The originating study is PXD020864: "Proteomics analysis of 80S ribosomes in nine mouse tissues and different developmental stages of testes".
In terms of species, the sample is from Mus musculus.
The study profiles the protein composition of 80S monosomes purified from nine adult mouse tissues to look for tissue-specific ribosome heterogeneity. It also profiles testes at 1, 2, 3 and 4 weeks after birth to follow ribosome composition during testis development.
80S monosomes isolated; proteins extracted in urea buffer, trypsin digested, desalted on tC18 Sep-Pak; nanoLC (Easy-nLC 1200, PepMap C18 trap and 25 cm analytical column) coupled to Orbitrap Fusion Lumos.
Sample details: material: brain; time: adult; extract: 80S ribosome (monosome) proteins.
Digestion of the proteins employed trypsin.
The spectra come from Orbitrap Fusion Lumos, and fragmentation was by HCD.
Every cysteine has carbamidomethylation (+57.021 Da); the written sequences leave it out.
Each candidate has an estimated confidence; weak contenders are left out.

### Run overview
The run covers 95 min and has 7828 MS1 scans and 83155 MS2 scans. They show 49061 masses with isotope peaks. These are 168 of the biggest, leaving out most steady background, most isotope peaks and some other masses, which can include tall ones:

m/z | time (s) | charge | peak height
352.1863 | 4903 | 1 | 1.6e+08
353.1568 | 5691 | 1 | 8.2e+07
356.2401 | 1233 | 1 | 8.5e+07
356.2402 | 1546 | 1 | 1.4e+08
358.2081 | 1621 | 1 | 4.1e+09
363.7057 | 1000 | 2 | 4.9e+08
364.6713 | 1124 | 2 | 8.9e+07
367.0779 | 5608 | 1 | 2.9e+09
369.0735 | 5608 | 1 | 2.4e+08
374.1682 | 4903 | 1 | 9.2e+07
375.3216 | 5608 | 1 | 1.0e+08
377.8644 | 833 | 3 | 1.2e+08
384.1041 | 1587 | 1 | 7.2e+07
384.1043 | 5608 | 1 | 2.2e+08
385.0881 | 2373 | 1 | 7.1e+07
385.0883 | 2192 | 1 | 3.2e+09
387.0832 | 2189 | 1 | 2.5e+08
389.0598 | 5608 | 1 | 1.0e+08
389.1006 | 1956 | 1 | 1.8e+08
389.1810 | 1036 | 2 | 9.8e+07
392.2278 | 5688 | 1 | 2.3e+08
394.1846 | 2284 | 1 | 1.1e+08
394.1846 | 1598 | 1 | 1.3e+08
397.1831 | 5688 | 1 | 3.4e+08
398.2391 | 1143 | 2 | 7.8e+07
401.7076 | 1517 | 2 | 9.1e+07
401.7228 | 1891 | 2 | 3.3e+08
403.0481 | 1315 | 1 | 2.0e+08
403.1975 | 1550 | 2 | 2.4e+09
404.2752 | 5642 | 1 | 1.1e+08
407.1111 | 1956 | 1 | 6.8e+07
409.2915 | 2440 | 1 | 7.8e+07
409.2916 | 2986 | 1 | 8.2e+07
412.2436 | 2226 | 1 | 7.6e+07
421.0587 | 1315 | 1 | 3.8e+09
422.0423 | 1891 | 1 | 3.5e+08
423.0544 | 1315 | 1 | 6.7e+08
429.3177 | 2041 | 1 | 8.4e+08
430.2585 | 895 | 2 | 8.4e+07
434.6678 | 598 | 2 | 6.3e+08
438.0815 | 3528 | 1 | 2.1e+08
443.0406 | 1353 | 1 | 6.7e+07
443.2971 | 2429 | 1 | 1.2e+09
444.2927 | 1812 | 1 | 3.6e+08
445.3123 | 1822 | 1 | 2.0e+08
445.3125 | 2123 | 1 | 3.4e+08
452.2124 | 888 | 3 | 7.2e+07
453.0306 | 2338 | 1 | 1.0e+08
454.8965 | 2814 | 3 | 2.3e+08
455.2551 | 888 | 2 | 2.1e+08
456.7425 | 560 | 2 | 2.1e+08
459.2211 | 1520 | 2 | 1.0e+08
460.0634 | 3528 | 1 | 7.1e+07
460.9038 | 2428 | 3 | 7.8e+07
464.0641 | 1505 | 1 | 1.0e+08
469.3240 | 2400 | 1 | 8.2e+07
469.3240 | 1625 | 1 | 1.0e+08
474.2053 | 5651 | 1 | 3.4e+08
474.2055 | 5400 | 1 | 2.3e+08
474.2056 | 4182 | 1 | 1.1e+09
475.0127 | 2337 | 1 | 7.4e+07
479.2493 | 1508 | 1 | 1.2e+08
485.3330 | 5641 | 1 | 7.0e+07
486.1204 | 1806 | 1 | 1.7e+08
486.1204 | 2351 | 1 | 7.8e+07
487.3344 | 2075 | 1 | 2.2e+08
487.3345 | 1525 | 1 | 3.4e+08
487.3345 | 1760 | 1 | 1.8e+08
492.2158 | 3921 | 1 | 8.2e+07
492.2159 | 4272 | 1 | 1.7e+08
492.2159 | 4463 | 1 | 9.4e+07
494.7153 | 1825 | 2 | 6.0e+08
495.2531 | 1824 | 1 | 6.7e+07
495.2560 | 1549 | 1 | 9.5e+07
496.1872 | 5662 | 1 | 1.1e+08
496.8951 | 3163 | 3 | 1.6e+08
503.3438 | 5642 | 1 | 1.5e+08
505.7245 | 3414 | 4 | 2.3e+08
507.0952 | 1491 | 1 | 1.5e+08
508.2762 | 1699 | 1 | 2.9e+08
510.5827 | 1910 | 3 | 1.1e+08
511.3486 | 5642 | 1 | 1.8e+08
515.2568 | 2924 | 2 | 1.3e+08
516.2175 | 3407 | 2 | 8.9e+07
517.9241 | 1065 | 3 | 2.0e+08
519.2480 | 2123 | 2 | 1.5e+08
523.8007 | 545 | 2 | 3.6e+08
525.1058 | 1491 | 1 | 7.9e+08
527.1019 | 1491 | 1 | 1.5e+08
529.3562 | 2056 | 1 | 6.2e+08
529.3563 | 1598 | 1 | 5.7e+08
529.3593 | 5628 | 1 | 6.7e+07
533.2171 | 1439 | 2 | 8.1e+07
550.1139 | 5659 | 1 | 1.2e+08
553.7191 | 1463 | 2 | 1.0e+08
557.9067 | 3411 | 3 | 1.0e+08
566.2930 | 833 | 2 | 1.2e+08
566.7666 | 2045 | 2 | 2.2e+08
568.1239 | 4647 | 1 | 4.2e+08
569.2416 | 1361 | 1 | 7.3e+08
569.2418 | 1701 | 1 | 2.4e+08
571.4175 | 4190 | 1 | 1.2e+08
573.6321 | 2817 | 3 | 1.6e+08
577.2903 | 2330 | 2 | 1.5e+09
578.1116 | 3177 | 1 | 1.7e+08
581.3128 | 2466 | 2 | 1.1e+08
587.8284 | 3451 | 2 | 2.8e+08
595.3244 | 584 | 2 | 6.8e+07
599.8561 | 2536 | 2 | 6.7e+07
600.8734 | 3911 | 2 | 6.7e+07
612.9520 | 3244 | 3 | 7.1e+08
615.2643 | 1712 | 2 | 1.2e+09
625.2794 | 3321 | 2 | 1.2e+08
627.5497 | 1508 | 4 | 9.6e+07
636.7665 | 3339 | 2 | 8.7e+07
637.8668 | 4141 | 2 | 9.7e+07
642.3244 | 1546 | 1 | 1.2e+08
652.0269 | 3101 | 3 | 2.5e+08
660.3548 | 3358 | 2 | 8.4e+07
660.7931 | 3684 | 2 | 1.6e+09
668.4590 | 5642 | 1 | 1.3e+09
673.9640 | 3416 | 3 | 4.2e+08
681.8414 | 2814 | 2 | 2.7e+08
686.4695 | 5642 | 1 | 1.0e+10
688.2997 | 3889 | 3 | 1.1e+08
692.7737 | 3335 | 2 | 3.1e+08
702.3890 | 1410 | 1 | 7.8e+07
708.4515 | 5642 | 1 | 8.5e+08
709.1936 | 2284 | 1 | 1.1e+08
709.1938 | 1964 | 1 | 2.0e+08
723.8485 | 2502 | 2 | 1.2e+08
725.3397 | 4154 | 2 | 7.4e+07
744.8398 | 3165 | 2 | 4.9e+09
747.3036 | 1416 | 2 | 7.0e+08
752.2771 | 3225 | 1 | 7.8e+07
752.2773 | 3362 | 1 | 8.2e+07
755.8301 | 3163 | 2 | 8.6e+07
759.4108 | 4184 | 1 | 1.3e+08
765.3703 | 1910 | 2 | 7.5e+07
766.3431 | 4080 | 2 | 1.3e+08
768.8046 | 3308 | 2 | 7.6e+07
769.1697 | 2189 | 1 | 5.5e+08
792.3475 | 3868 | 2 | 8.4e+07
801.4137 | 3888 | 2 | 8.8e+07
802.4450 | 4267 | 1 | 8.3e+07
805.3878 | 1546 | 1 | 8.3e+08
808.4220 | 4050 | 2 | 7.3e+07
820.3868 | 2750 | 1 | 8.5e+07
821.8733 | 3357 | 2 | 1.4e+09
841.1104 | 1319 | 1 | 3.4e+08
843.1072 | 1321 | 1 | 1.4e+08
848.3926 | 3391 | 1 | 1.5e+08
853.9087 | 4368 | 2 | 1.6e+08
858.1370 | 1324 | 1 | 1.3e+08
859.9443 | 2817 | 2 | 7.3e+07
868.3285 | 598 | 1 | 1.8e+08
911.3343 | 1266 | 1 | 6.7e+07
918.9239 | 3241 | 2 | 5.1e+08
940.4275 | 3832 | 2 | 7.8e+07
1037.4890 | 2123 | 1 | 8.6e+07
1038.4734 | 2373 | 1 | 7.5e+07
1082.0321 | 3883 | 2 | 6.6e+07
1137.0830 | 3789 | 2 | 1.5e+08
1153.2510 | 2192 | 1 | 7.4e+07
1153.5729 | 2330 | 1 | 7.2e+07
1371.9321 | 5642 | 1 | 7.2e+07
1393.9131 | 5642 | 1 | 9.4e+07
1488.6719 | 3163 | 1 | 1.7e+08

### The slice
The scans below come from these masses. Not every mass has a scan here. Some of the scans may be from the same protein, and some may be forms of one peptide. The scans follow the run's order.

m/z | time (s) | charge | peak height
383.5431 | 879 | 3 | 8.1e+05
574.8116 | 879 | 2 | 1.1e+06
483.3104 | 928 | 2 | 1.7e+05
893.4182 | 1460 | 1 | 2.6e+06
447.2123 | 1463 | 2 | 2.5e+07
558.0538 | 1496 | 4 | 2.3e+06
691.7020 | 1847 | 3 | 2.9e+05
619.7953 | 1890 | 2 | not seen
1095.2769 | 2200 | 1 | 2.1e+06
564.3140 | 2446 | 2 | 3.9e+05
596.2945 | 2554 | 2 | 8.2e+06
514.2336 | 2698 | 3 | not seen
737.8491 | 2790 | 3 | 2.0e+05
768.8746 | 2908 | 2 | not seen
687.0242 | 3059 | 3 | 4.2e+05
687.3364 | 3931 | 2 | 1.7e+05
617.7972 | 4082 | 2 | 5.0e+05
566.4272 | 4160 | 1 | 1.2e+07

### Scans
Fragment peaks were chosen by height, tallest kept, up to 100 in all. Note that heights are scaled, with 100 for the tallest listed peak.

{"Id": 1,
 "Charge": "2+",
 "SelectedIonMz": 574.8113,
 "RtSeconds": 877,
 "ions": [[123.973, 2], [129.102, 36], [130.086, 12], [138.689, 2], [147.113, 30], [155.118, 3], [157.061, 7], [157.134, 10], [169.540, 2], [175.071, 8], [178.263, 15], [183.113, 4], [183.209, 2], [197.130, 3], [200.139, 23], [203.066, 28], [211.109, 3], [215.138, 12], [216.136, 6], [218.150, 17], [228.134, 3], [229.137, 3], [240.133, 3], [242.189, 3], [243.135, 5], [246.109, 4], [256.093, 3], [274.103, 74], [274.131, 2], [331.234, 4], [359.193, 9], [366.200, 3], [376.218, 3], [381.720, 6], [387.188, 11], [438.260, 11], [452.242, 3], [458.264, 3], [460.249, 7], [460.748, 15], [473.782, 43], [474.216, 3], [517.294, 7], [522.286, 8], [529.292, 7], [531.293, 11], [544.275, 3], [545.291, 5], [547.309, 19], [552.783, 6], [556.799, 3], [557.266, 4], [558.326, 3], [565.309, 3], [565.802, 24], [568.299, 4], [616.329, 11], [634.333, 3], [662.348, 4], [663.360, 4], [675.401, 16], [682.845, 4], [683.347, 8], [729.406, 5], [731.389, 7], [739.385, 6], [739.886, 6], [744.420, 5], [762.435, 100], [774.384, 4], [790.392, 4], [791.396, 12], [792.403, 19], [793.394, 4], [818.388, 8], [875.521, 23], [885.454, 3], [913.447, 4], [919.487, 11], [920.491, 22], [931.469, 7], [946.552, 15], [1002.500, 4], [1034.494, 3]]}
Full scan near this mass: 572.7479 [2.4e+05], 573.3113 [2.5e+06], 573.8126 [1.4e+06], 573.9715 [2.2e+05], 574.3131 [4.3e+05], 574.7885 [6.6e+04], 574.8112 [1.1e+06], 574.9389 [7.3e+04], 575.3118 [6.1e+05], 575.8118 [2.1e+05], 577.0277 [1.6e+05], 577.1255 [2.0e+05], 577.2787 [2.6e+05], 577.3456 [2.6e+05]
Proposed sequence: SDAISKSELAK
Confidence: 0.99
Marked peaks:
mz,ion
147.113,y1
218.150,y2
331.234,y3
547.309,y5
675.401,y6
762.435,y7
381.720,y7^2+
875.521,y8
438.260,y8^2+
946.552,y9
473.782,y9^2+
531.293,y10^2+
203.066,b2
274.103,b3
387.188,b4
474.216,b5
818.388,b8
931.469,b9
1002.500,b10
129.102,y1-H2O
130.086,y1-NH3
200.139,y2-H2O
529.292,y5-H2O
744.420,y7-H2O
522.286,y10-H2O^2+
256.093,b3-H2O
913.447,b9-H2O
175.071,a2
246.109,a3
359.193,a4
790.392,a8
565.802,precursor-H2O^2+
215.138,EL-CO internal
216.136,SK internal
243.135,EL internal
458.264,KSEL internal

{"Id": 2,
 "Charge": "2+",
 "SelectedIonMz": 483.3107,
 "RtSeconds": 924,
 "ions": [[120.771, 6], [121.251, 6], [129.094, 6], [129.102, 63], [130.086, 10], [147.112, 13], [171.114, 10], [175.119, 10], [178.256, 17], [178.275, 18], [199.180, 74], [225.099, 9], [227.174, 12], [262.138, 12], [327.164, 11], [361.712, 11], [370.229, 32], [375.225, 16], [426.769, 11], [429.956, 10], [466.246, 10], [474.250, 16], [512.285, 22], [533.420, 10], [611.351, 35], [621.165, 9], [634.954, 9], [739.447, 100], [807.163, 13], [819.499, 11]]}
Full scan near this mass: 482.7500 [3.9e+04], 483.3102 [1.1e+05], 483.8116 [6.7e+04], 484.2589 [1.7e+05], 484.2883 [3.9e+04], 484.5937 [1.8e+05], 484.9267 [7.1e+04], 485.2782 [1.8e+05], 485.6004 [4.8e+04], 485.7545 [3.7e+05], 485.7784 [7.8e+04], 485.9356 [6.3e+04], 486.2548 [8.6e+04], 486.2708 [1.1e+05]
Proposed sequence: LIKVHLDK
Confidence: 0.99
Marked peaks:
mz,ion
147.112,y1
262.138,y2
375.225,y3
512.285,y4
611.351,y5
739.447,y6
370.229,y6^2+
426.769,y7^2+
227.174,b2
819.499,b7
129.102,y1-H2O
130.086,y1-NH3
361.712,y6-NH3^2+
199.180,a2

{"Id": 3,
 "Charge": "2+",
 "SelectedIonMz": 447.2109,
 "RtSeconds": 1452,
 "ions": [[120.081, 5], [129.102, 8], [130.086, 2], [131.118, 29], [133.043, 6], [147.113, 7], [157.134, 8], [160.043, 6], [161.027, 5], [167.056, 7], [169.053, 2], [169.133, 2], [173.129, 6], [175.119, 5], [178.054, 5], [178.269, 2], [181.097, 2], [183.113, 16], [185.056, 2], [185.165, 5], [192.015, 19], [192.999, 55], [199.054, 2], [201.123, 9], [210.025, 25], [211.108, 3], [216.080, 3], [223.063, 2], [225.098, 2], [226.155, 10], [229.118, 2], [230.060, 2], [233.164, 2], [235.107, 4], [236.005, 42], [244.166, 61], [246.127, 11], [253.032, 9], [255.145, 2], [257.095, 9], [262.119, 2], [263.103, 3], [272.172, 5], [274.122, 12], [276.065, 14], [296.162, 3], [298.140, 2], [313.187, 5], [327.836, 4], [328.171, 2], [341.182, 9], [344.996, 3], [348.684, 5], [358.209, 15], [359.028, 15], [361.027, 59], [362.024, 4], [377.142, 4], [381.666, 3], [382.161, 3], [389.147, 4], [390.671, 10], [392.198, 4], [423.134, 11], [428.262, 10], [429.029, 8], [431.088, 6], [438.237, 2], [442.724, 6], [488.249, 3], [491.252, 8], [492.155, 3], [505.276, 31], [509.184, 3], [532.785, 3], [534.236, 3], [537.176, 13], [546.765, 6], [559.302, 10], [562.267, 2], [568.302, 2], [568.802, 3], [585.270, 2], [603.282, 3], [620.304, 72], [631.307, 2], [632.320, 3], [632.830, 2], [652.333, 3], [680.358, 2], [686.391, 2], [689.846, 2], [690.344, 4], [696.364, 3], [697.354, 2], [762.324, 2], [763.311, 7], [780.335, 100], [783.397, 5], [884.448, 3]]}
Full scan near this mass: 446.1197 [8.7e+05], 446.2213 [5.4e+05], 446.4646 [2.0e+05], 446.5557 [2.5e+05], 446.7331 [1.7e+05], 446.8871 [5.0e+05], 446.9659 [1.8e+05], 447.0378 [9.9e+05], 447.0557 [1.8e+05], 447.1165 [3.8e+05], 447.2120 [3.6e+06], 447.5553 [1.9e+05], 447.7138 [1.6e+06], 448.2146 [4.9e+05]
Proposed sequence: LCDFNPK
Confidence: 0.99
Marked peaks:
mz,ion
147.113,y1
244.166,y2
358.209,y3
505.276,y4
620.304,y5
780.335,y6
390.671,y6^2+
274.122,b2
389.147,b3
129.102,y1-H2O
130.086,y1-NH3
226.155,y2-H2O
341.182,y3-NH3
488.249,y4-NH3
603.282,y5-NH3
762.324,y6-H2O
763.311,y6-NH3
381.666,y6-H2O^2+
382.161,y6-NH3^2+
246.127,a2
423.134,CDF internal
537.176,CDFN internal
120.081,F immonium
133.043,C(cam) immonium

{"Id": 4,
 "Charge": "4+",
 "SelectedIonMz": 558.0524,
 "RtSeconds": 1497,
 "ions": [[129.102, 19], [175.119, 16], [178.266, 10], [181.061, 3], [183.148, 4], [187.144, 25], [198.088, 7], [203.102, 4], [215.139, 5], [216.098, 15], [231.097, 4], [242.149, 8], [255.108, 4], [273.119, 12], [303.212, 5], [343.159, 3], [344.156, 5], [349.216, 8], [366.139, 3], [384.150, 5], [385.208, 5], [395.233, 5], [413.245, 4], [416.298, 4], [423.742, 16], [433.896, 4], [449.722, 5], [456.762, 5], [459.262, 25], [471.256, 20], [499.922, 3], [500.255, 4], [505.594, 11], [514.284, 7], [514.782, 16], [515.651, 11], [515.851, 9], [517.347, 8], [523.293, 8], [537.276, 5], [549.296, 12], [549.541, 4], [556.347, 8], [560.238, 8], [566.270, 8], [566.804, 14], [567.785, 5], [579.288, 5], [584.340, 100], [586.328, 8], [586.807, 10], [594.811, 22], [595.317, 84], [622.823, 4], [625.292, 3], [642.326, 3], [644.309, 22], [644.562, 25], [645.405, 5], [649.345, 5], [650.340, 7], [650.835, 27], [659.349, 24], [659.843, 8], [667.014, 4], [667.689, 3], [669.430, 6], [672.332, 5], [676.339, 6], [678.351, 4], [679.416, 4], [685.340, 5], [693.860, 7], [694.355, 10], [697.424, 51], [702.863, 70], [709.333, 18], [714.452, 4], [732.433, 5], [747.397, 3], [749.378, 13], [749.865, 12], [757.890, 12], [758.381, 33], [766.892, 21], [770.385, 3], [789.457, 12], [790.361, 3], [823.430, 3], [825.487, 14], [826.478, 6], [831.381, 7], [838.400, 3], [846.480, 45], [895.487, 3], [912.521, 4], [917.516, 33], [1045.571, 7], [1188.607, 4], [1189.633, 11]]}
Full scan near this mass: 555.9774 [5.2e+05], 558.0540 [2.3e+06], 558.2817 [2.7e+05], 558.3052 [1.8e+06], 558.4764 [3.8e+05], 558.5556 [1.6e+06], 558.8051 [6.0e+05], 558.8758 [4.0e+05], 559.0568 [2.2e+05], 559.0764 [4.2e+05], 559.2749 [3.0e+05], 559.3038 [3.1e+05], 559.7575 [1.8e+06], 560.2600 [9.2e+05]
Proposed sequence: KAAAELLQSQGSQAGGSQTLKR
Confidence: 0.99
Marked peaks:
mz,ion
175.119,y1
303.212,y2
416.298,y3
517.347,y4
645.405,y5
732.433,y6
789.457,y7
395.233,y7^2+
846.480,y8
423.742,y8^2+
917.516,y9
459.262,y9^2+
1045.571,y10
523.293,y10^2+
566.804,y11^2+
1189.633,y12
595.317,y12^2+
659.349,y13^2+
702.863,y14^2+
766.892,y15^2+
823.430,y16^2+
471.256,b5
584.340,b6
697.424,b7
349.216,b7^2+
825.487,b8
413.245,b8^2+
912.521,b9
456.762,b9^2+
549.296,b11^2+
514.284,y10-H2O^2+
514.782,y10-NH3^2+
586.807,y12-NH3^2+
650.340,y13-H2O^2+
650.835,y13-NH3^2+
693.860,y14-H2O^2+
694.355,y14-NH3^2+
757.890,y15-H2O^2+
758.381,y15-NH3^2+
679.416,b7-H2O
895.487,b9-NH3
556.347,a6
669.430,a7
187.144,TL-CO internal
198.088,QS-H2O internal
215.139,TL internal
216.098,QS internal
242.149,LQ internal
255.108,SQG-H2O internal
273.119,SQG internal
343.159,AAAE internal
344.156,QSQ internal
385.208,AAEL internal

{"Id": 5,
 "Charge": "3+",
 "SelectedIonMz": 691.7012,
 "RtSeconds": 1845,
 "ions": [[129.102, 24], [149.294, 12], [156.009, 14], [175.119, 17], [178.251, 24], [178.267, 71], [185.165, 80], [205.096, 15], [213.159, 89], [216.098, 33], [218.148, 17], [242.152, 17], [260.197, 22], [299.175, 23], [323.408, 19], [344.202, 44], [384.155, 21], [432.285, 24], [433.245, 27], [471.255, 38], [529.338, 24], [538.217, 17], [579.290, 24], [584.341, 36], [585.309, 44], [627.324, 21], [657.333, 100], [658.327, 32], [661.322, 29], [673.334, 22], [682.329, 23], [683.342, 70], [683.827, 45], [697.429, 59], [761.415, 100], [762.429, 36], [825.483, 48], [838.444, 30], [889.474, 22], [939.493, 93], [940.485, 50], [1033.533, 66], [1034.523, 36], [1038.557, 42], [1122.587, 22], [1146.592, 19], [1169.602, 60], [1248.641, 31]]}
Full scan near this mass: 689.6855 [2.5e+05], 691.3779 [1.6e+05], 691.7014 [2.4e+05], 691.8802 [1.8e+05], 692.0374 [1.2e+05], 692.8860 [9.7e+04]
Against scan 4, this peptide measures about 156.10 Da lighter. Shared peaks include scan 4's b5, b6, b7 and b8. Moved by the same mass: that scan's y3 to 260.197 (y2 here), y9 to 761.415 (y8 here), y10 to 889.474 (y9 here), y12 to 1033.533 (y11 here).
Proposed sequence: KAAAELLQSQGSQAGGSQTLK
Confidence: 0.90
Marked peaks:
mz,ion
260.197,y2
761.415,y8
889.474,y9
1033.533,y11
471.255,b5
584.341,b6
697.429,b7
825.483,b8
129.102,y1-H2O

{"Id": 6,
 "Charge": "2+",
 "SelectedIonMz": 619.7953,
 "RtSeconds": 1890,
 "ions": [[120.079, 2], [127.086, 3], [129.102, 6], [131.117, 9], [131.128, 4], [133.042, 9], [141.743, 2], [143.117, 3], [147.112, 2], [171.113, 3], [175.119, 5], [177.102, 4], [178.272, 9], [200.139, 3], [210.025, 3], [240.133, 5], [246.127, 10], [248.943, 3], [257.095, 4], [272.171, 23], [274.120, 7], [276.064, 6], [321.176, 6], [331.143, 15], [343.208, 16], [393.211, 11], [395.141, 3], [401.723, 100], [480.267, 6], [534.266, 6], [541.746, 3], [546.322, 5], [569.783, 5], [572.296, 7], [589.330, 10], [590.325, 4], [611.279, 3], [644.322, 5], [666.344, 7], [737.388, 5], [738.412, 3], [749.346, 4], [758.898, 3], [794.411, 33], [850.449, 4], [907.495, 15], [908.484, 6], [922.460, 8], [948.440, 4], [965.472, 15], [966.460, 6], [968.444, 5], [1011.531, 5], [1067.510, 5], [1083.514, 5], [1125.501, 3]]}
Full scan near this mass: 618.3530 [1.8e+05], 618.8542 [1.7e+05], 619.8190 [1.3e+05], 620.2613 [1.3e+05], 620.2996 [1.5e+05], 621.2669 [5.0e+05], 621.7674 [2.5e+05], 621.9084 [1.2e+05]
Compared with scan 3, this peptide measures about 345.17 Da heavier. Shared peaks include scan 3's b2 and y1. Shifted by that mass: that scan's y2 to 589.330 (y5 here), y4 to 850.449 (y7 here), y5 to 965.472 (y8 here), y6 to 1125.501 (y9 here).
Proposed sequence: LCDFNPK(+43.01)SSK
Confidence: 0.90
Marked peaks:
mz,ion
147.112,y1
321.176,y3
589.330,y5
850.449,y7
965.472,y8
1125.501,y9
274.120,b2
129.102,y1-H2O
572.296,y5-NH3
948.440,y8-NH3
246.127,a2
611.279,precursor-NH3^2+
120.079,F immonium
133.042,C(cam) immonium

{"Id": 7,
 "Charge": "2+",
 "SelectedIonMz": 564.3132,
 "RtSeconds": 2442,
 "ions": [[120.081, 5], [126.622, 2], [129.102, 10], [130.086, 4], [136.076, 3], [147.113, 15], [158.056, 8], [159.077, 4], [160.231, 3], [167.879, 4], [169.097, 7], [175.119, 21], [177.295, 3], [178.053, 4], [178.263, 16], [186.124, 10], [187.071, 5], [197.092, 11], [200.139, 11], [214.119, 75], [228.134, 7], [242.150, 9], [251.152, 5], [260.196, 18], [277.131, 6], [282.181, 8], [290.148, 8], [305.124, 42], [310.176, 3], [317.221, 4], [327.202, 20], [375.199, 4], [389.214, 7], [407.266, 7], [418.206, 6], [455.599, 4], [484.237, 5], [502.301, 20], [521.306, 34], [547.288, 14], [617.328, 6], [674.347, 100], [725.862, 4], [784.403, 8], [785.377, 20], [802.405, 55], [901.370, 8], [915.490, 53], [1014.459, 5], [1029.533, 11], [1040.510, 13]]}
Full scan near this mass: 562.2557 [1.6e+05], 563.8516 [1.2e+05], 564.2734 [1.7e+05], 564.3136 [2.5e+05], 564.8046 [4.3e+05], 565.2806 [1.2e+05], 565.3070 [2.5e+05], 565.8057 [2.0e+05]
Proposed sequence: no confident match
Some peaks fit a peptide that may have been co-isolated: VNLQGDIVDR (2+), giving y1 175.119, b2 214.119, y2 290.148, b3 327.202, y3 389.214, y4 502.301, y5 617.328, y6 674.347, y7 802.405, y8 915.490, y9 1029.533

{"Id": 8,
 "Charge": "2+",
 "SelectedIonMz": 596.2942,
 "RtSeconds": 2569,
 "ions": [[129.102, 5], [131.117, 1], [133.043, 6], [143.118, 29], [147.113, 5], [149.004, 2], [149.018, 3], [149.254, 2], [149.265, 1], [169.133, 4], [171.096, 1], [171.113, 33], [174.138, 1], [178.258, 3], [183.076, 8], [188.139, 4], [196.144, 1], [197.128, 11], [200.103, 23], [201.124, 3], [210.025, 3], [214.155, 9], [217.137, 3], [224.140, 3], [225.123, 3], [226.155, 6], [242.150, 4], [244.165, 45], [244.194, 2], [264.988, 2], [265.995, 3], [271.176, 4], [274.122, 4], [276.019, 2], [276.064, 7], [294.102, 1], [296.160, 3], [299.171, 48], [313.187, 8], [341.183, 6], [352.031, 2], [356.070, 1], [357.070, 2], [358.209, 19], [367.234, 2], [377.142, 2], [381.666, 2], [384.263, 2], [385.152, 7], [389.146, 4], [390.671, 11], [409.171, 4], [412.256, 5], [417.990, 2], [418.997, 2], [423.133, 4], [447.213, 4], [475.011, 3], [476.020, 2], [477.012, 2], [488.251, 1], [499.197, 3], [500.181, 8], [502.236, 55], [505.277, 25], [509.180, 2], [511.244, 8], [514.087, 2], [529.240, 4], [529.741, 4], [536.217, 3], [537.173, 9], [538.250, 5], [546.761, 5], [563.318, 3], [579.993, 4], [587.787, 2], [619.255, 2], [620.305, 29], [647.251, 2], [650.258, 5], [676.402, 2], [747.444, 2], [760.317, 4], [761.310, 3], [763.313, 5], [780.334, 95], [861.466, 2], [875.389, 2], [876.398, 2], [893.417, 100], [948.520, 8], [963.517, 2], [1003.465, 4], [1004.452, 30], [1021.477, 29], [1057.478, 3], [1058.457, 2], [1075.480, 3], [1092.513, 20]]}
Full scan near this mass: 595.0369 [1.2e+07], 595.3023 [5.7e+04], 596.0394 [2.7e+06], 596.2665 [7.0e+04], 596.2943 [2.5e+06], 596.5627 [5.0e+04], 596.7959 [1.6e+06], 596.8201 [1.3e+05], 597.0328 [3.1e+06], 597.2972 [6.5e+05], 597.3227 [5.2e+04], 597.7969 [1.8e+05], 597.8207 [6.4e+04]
Relative to scan 3, the neutral mass is about 298.17 Da heavier. Recurring here: scan 3's y1, y2, y3, y4, y5, y6 and y6^2+.
Proposed sequence: VAQLCDFNPK
Confidence: 0.99
Marked peaks:
mz,ion
147.113,y1
244.165,y2
358.209,y3
505.277,y4
620.305,y5
780.334,y6
390.671,y6^2+
893.417,y7
447.213,y7^2+
1021.477,y8
511.244,y8^2+
1092.513,y9
546.761,y9^2+
171.113,b2
299.171,b3
412.256,b4
129.102,y1-H2O
226.155,y2-H2O
341.183,y3-NH3
488.251,y4-NH3
763.313,y6-NH3
381.666,y6-H2O^2+
876.398,y7-NH3
1003.465,y8-H2O
1004.452,y8-NH3
502.236,y8-H2O^2+
1075.480,y9-NH3
538.250,y9-NH3^2+
143.118,a2
271.176,a3
384.263,a4
587.787,precursor-NH3^2+
200.103,AQ internal
214.155,QL-CO internal
242.150,QL internal
274.122,LC internal
276.064,CD internal
313.187,AQL internal
389.146,LCD internal
423.133,CDF internal
536.217,LCDF internal
537.173,CDFN internal
133.043,C(cam) immonium

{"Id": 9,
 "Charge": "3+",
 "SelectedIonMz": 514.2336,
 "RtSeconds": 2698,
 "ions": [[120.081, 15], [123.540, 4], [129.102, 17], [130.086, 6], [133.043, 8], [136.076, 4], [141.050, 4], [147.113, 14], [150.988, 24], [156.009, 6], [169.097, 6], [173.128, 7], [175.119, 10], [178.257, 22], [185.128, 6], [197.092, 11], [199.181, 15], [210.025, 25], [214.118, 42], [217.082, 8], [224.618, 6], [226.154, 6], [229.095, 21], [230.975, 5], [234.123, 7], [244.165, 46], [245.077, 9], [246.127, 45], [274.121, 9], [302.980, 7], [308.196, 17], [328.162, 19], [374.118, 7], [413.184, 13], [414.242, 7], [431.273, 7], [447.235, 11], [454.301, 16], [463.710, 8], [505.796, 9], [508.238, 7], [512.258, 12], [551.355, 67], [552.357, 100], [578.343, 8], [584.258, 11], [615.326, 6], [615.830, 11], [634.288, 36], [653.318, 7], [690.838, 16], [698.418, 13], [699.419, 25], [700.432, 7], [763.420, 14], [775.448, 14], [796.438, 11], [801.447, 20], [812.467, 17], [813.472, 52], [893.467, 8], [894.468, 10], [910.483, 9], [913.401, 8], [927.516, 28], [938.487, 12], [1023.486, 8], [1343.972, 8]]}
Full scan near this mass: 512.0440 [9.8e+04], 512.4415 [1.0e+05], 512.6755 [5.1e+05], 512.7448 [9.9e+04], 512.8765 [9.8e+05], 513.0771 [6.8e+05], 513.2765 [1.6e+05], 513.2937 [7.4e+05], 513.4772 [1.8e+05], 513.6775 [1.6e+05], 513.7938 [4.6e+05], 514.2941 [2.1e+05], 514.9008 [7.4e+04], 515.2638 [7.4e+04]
Proposed sequence: CLDEEMNAFKQR
Confidence: 0.99
Marked peaks:
mz,ion
175.119,y1
431.273,y3
578.343,y4
763.420,y6
894.468,y7
1023.486,y8
512.258,y8^2+
634.288,y10^2+
690.838,y11^2+
274.121,b2
414.242,y3-NH3
133.043,a1
246.127,a2
508.238,precursor-H2O^3+
120.081,F immonium
Probably co-isolated: VNNFPPLPK (2+), giving y1 147.113, b2 214.118, y2 244.165, b3 328.162, y4 454.301, y5 551.355, y7 812.467

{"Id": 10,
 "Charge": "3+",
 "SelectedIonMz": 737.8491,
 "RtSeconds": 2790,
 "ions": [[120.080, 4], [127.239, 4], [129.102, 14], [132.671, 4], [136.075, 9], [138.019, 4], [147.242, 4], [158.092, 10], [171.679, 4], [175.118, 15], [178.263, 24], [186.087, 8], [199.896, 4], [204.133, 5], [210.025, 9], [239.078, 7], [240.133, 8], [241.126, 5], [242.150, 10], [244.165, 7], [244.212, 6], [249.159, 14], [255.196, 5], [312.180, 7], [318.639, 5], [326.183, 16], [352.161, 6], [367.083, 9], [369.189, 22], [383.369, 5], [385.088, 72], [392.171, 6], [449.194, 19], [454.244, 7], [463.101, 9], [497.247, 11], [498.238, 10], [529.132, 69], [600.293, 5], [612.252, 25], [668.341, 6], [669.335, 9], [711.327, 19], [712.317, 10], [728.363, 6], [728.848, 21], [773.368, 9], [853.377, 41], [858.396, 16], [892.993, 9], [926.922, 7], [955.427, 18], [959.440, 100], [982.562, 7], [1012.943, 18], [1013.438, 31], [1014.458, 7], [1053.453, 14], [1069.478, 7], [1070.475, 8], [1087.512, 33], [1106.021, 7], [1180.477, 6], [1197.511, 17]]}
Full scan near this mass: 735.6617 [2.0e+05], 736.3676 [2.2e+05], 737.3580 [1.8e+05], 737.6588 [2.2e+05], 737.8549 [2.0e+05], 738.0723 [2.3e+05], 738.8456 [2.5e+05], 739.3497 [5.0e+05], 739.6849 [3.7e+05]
Proposed sequence: unassigned

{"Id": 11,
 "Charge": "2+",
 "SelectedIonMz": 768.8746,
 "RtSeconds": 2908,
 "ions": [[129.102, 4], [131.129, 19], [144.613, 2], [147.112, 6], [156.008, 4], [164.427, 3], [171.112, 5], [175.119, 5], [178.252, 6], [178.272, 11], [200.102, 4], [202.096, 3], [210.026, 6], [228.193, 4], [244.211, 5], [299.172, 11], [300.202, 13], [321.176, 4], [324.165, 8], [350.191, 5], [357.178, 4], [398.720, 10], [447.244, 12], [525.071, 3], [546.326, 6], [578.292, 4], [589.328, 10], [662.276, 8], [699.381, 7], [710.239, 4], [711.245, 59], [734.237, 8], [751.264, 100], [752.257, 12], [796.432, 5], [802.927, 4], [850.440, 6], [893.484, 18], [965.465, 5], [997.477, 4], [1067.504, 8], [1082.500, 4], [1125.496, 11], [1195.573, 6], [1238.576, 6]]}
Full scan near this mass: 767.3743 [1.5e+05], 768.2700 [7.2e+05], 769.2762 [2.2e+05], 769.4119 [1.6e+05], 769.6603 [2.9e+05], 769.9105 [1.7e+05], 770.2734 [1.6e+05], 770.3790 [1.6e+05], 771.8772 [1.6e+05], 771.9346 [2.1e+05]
Proposed sequence: VAQLCDFNPK(+43.01)SSK
Confidence: 0.40
Close rivals: anything else 0.60
Marked peaks:
mz,ion
147.112,y1
321.176,y3
589.328,y5
850.440,y7
965.465,y8
1125.496,y9
1238.576,y10
171.112,b2
299.172,b3
129.102,y1-H2O

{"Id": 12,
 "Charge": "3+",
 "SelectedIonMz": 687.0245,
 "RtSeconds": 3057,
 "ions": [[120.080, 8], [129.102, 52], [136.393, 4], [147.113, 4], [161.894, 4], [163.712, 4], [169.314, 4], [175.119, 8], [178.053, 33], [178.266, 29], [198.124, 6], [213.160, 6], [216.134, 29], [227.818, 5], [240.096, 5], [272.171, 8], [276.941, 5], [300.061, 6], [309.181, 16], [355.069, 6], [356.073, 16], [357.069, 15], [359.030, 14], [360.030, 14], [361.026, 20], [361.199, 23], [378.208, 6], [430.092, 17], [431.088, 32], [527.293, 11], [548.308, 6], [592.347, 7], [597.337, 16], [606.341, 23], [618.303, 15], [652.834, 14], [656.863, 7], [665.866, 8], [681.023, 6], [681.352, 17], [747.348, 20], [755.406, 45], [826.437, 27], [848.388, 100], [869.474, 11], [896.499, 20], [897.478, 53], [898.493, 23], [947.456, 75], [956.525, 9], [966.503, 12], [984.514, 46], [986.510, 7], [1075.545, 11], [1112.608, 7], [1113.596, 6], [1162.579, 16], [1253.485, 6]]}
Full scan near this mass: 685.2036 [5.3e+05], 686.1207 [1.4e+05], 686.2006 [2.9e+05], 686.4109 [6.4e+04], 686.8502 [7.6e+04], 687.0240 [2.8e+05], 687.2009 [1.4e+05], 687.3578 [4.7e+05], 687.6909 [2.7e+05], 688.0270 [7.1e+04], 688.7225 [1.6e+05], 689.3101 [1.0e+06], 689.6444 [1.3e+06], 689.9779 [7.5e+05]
Proposed sequence: RLQELDAASKVTEQEWR
Confidence: 0.99
Marked peaks:
mz,ion
175.119,y1
361.199,y2
618.303,y4
747.348,y5
848.388,y6
947.456,y7
1075.545,y8
1162.579,y9
652.834,y11^2+
527.293,b4
755.406,b6
378.208,b6^2+
826.437,b7
897.478,b8
984.514,b9
1112.608,b10
606.341,b11^2+
656.863,b12^2+
966.503,b9-H2O
597.337,b11-H2O^2+
681.023,precursor-H2O^3+
681.352,precursor-NH3^3+
198.124,SK-H2O internal
216.134,SK internal

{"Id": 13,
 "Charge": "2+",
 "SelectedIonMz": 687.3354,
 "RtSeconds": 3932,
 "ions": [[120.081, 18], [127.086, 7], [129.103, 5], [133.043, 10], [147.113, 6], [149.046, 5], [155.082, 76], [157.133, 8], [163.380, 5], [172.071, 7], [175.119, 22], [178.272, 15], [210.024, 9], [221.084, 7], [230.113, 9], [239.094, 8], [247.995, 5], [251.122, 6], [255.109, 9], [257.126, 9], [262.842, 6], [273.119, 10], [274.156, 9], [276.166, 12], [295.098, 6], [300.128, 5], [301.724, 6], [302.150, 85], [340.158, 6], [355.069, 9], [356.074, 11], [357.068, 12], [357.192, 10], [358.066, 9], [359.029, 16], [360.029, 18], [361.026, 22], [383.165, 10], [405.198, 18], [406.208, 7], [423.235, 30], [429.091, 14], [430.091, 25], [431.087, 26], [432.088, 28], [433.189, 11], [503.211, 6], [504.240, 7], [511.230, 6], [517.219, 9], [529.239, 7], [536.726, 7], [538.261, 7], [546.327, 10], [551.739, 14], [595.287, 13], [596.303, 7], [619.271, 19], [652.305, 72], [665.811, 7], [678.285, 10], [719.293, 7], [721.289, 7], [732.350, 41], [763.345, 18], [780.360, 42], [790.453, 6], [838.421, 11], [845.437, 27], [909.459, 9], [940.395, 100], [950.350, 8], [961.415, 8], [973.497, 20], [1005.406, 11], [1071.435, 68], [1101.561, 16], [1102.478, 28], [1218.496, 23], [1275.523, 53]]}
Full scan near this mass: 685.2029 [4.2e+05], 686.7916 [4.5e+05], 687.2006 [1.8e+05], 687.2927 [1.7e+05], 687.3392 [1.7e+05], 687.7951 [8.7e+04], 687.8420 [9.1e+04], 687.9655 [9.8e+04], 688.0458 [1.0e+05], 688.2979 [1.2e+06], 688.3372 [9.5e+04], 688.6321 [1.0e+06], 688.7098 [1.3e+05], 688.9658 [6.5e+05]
Proposed sequence: (+43.01)-GATQQILDEAER
Confidence: 0.75
Close rivals: anything else 0.25
Marked peaks:
mz,ion
175.119,y1
504.240,y4
619.271,y5
732.350,y6
845.437,y7
973.497,y8
1101.561,y9
172.071,b2
273.119,b3
529.239,b5
357.192,y3-H2O
255.109,b3-H2O
383.165,b4-H2O
511.230,b5-H2O

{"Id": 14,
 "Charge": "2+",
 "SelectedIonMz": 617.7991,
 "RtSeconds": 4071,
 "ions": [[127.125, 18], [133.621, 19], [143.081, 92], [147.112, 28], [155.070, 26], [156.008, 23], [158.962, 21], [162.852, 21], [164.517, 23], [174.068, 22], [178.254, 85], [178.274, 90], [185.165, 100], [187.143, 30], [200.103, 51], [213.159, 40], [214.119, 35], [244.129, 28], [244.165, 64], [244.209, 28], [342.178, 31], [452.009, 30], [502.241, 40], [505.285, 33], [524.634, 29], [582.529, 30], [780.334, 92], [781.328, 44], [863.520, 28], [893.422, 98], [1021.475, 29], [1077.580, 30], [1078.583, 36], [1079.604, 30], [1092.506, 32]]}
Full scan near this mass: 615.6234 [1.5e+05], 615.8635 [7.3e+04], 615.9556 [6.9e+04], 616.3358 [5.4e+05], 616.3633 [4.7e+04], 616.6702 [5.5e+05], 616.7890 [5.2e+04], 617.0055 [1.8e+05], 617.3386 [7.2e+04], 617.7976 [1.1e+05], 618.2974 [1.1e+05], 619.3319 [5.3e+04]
Compared with scan 8, this peptide measures about 43.01 Da heavier. Shared peaks include scan 8's y1, y2, y4, y6, y7, y8 and y9. Moved by the same mass: scan 8's b2 to 214.119, b3 to 342.178.
Proposed sequence: (+43.01)-VAQLCDFNPK
Confidence: 0.85
Close rivals: anything else 0.15
Marked peaks:
mz,ion
147.112,y1
244.165,y2
505.285,y4
780.334,y6
893.422,y7
1021.475,y8
1092.506,y9
143.081,b1
214.119,b2
342.178,b3
502.241,y8-H2O^2+

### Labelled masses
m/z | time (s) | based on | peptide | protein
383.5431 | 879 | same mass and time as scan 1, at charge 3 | SDAISKSELAK | Septin6
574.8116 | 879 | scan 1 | SDAISKSELAK | Septin6
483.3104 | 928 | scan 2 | LIKVHLDK | Rps7
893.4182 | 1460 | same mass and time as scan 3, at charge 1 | LCDFNPK | Cltb (or a close relative)
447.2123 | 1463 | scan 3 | LCDFNPK | Cltb (or a close relative)
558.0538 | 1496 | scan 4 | KAAAELLQSQGSQAGGSQTLKR | Septin6
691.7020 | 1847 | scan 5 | KAAAELLQSQGSQAGGSQTLK | Septin6
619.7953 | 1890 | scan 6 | LCDFNPK(+43.01)SSK | Cltb (or a close relative)
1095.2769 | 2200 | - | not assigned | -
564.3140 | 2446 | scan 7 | not assigned | -
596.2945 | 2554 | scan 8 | VAQLCDFNPK | Cltb
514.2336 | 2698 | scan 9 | CLDEEMNAFKQR | Septin6
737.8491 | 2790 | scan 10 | not assigned | -
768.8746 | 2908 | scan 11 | VAQLCDFNPK(+43.01)SSK (only a guess) | Cltb, if the peptide is right
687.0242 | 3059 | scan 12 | RLQELDAASKVTEQEWR | Cltb
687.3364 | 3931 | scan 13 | (+43.01)-GATQQILDEAER (uncertain) | Cct2, if the peptide is right
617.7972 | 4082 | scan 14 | (+43.01)-VAQLCDFNPK | Cltb
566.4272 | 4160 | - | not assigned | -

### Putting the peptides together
- Scans 1, 4, 5 and 9: 4 peptides of Septin-6 (Septin6, Q9R1T4). These scans cover residues 186-196 and 388-421 of its 434 residues.
- Scans 3, 6, 8, 12 and 14: 4 peptides of Clathrin light chain B (Cltb, Q6IRU5). These scans cover residues 113-129 and 195-207 of its 229 residues. 2 of the peptides could also come from a close relative. Scan 11 may belong here too.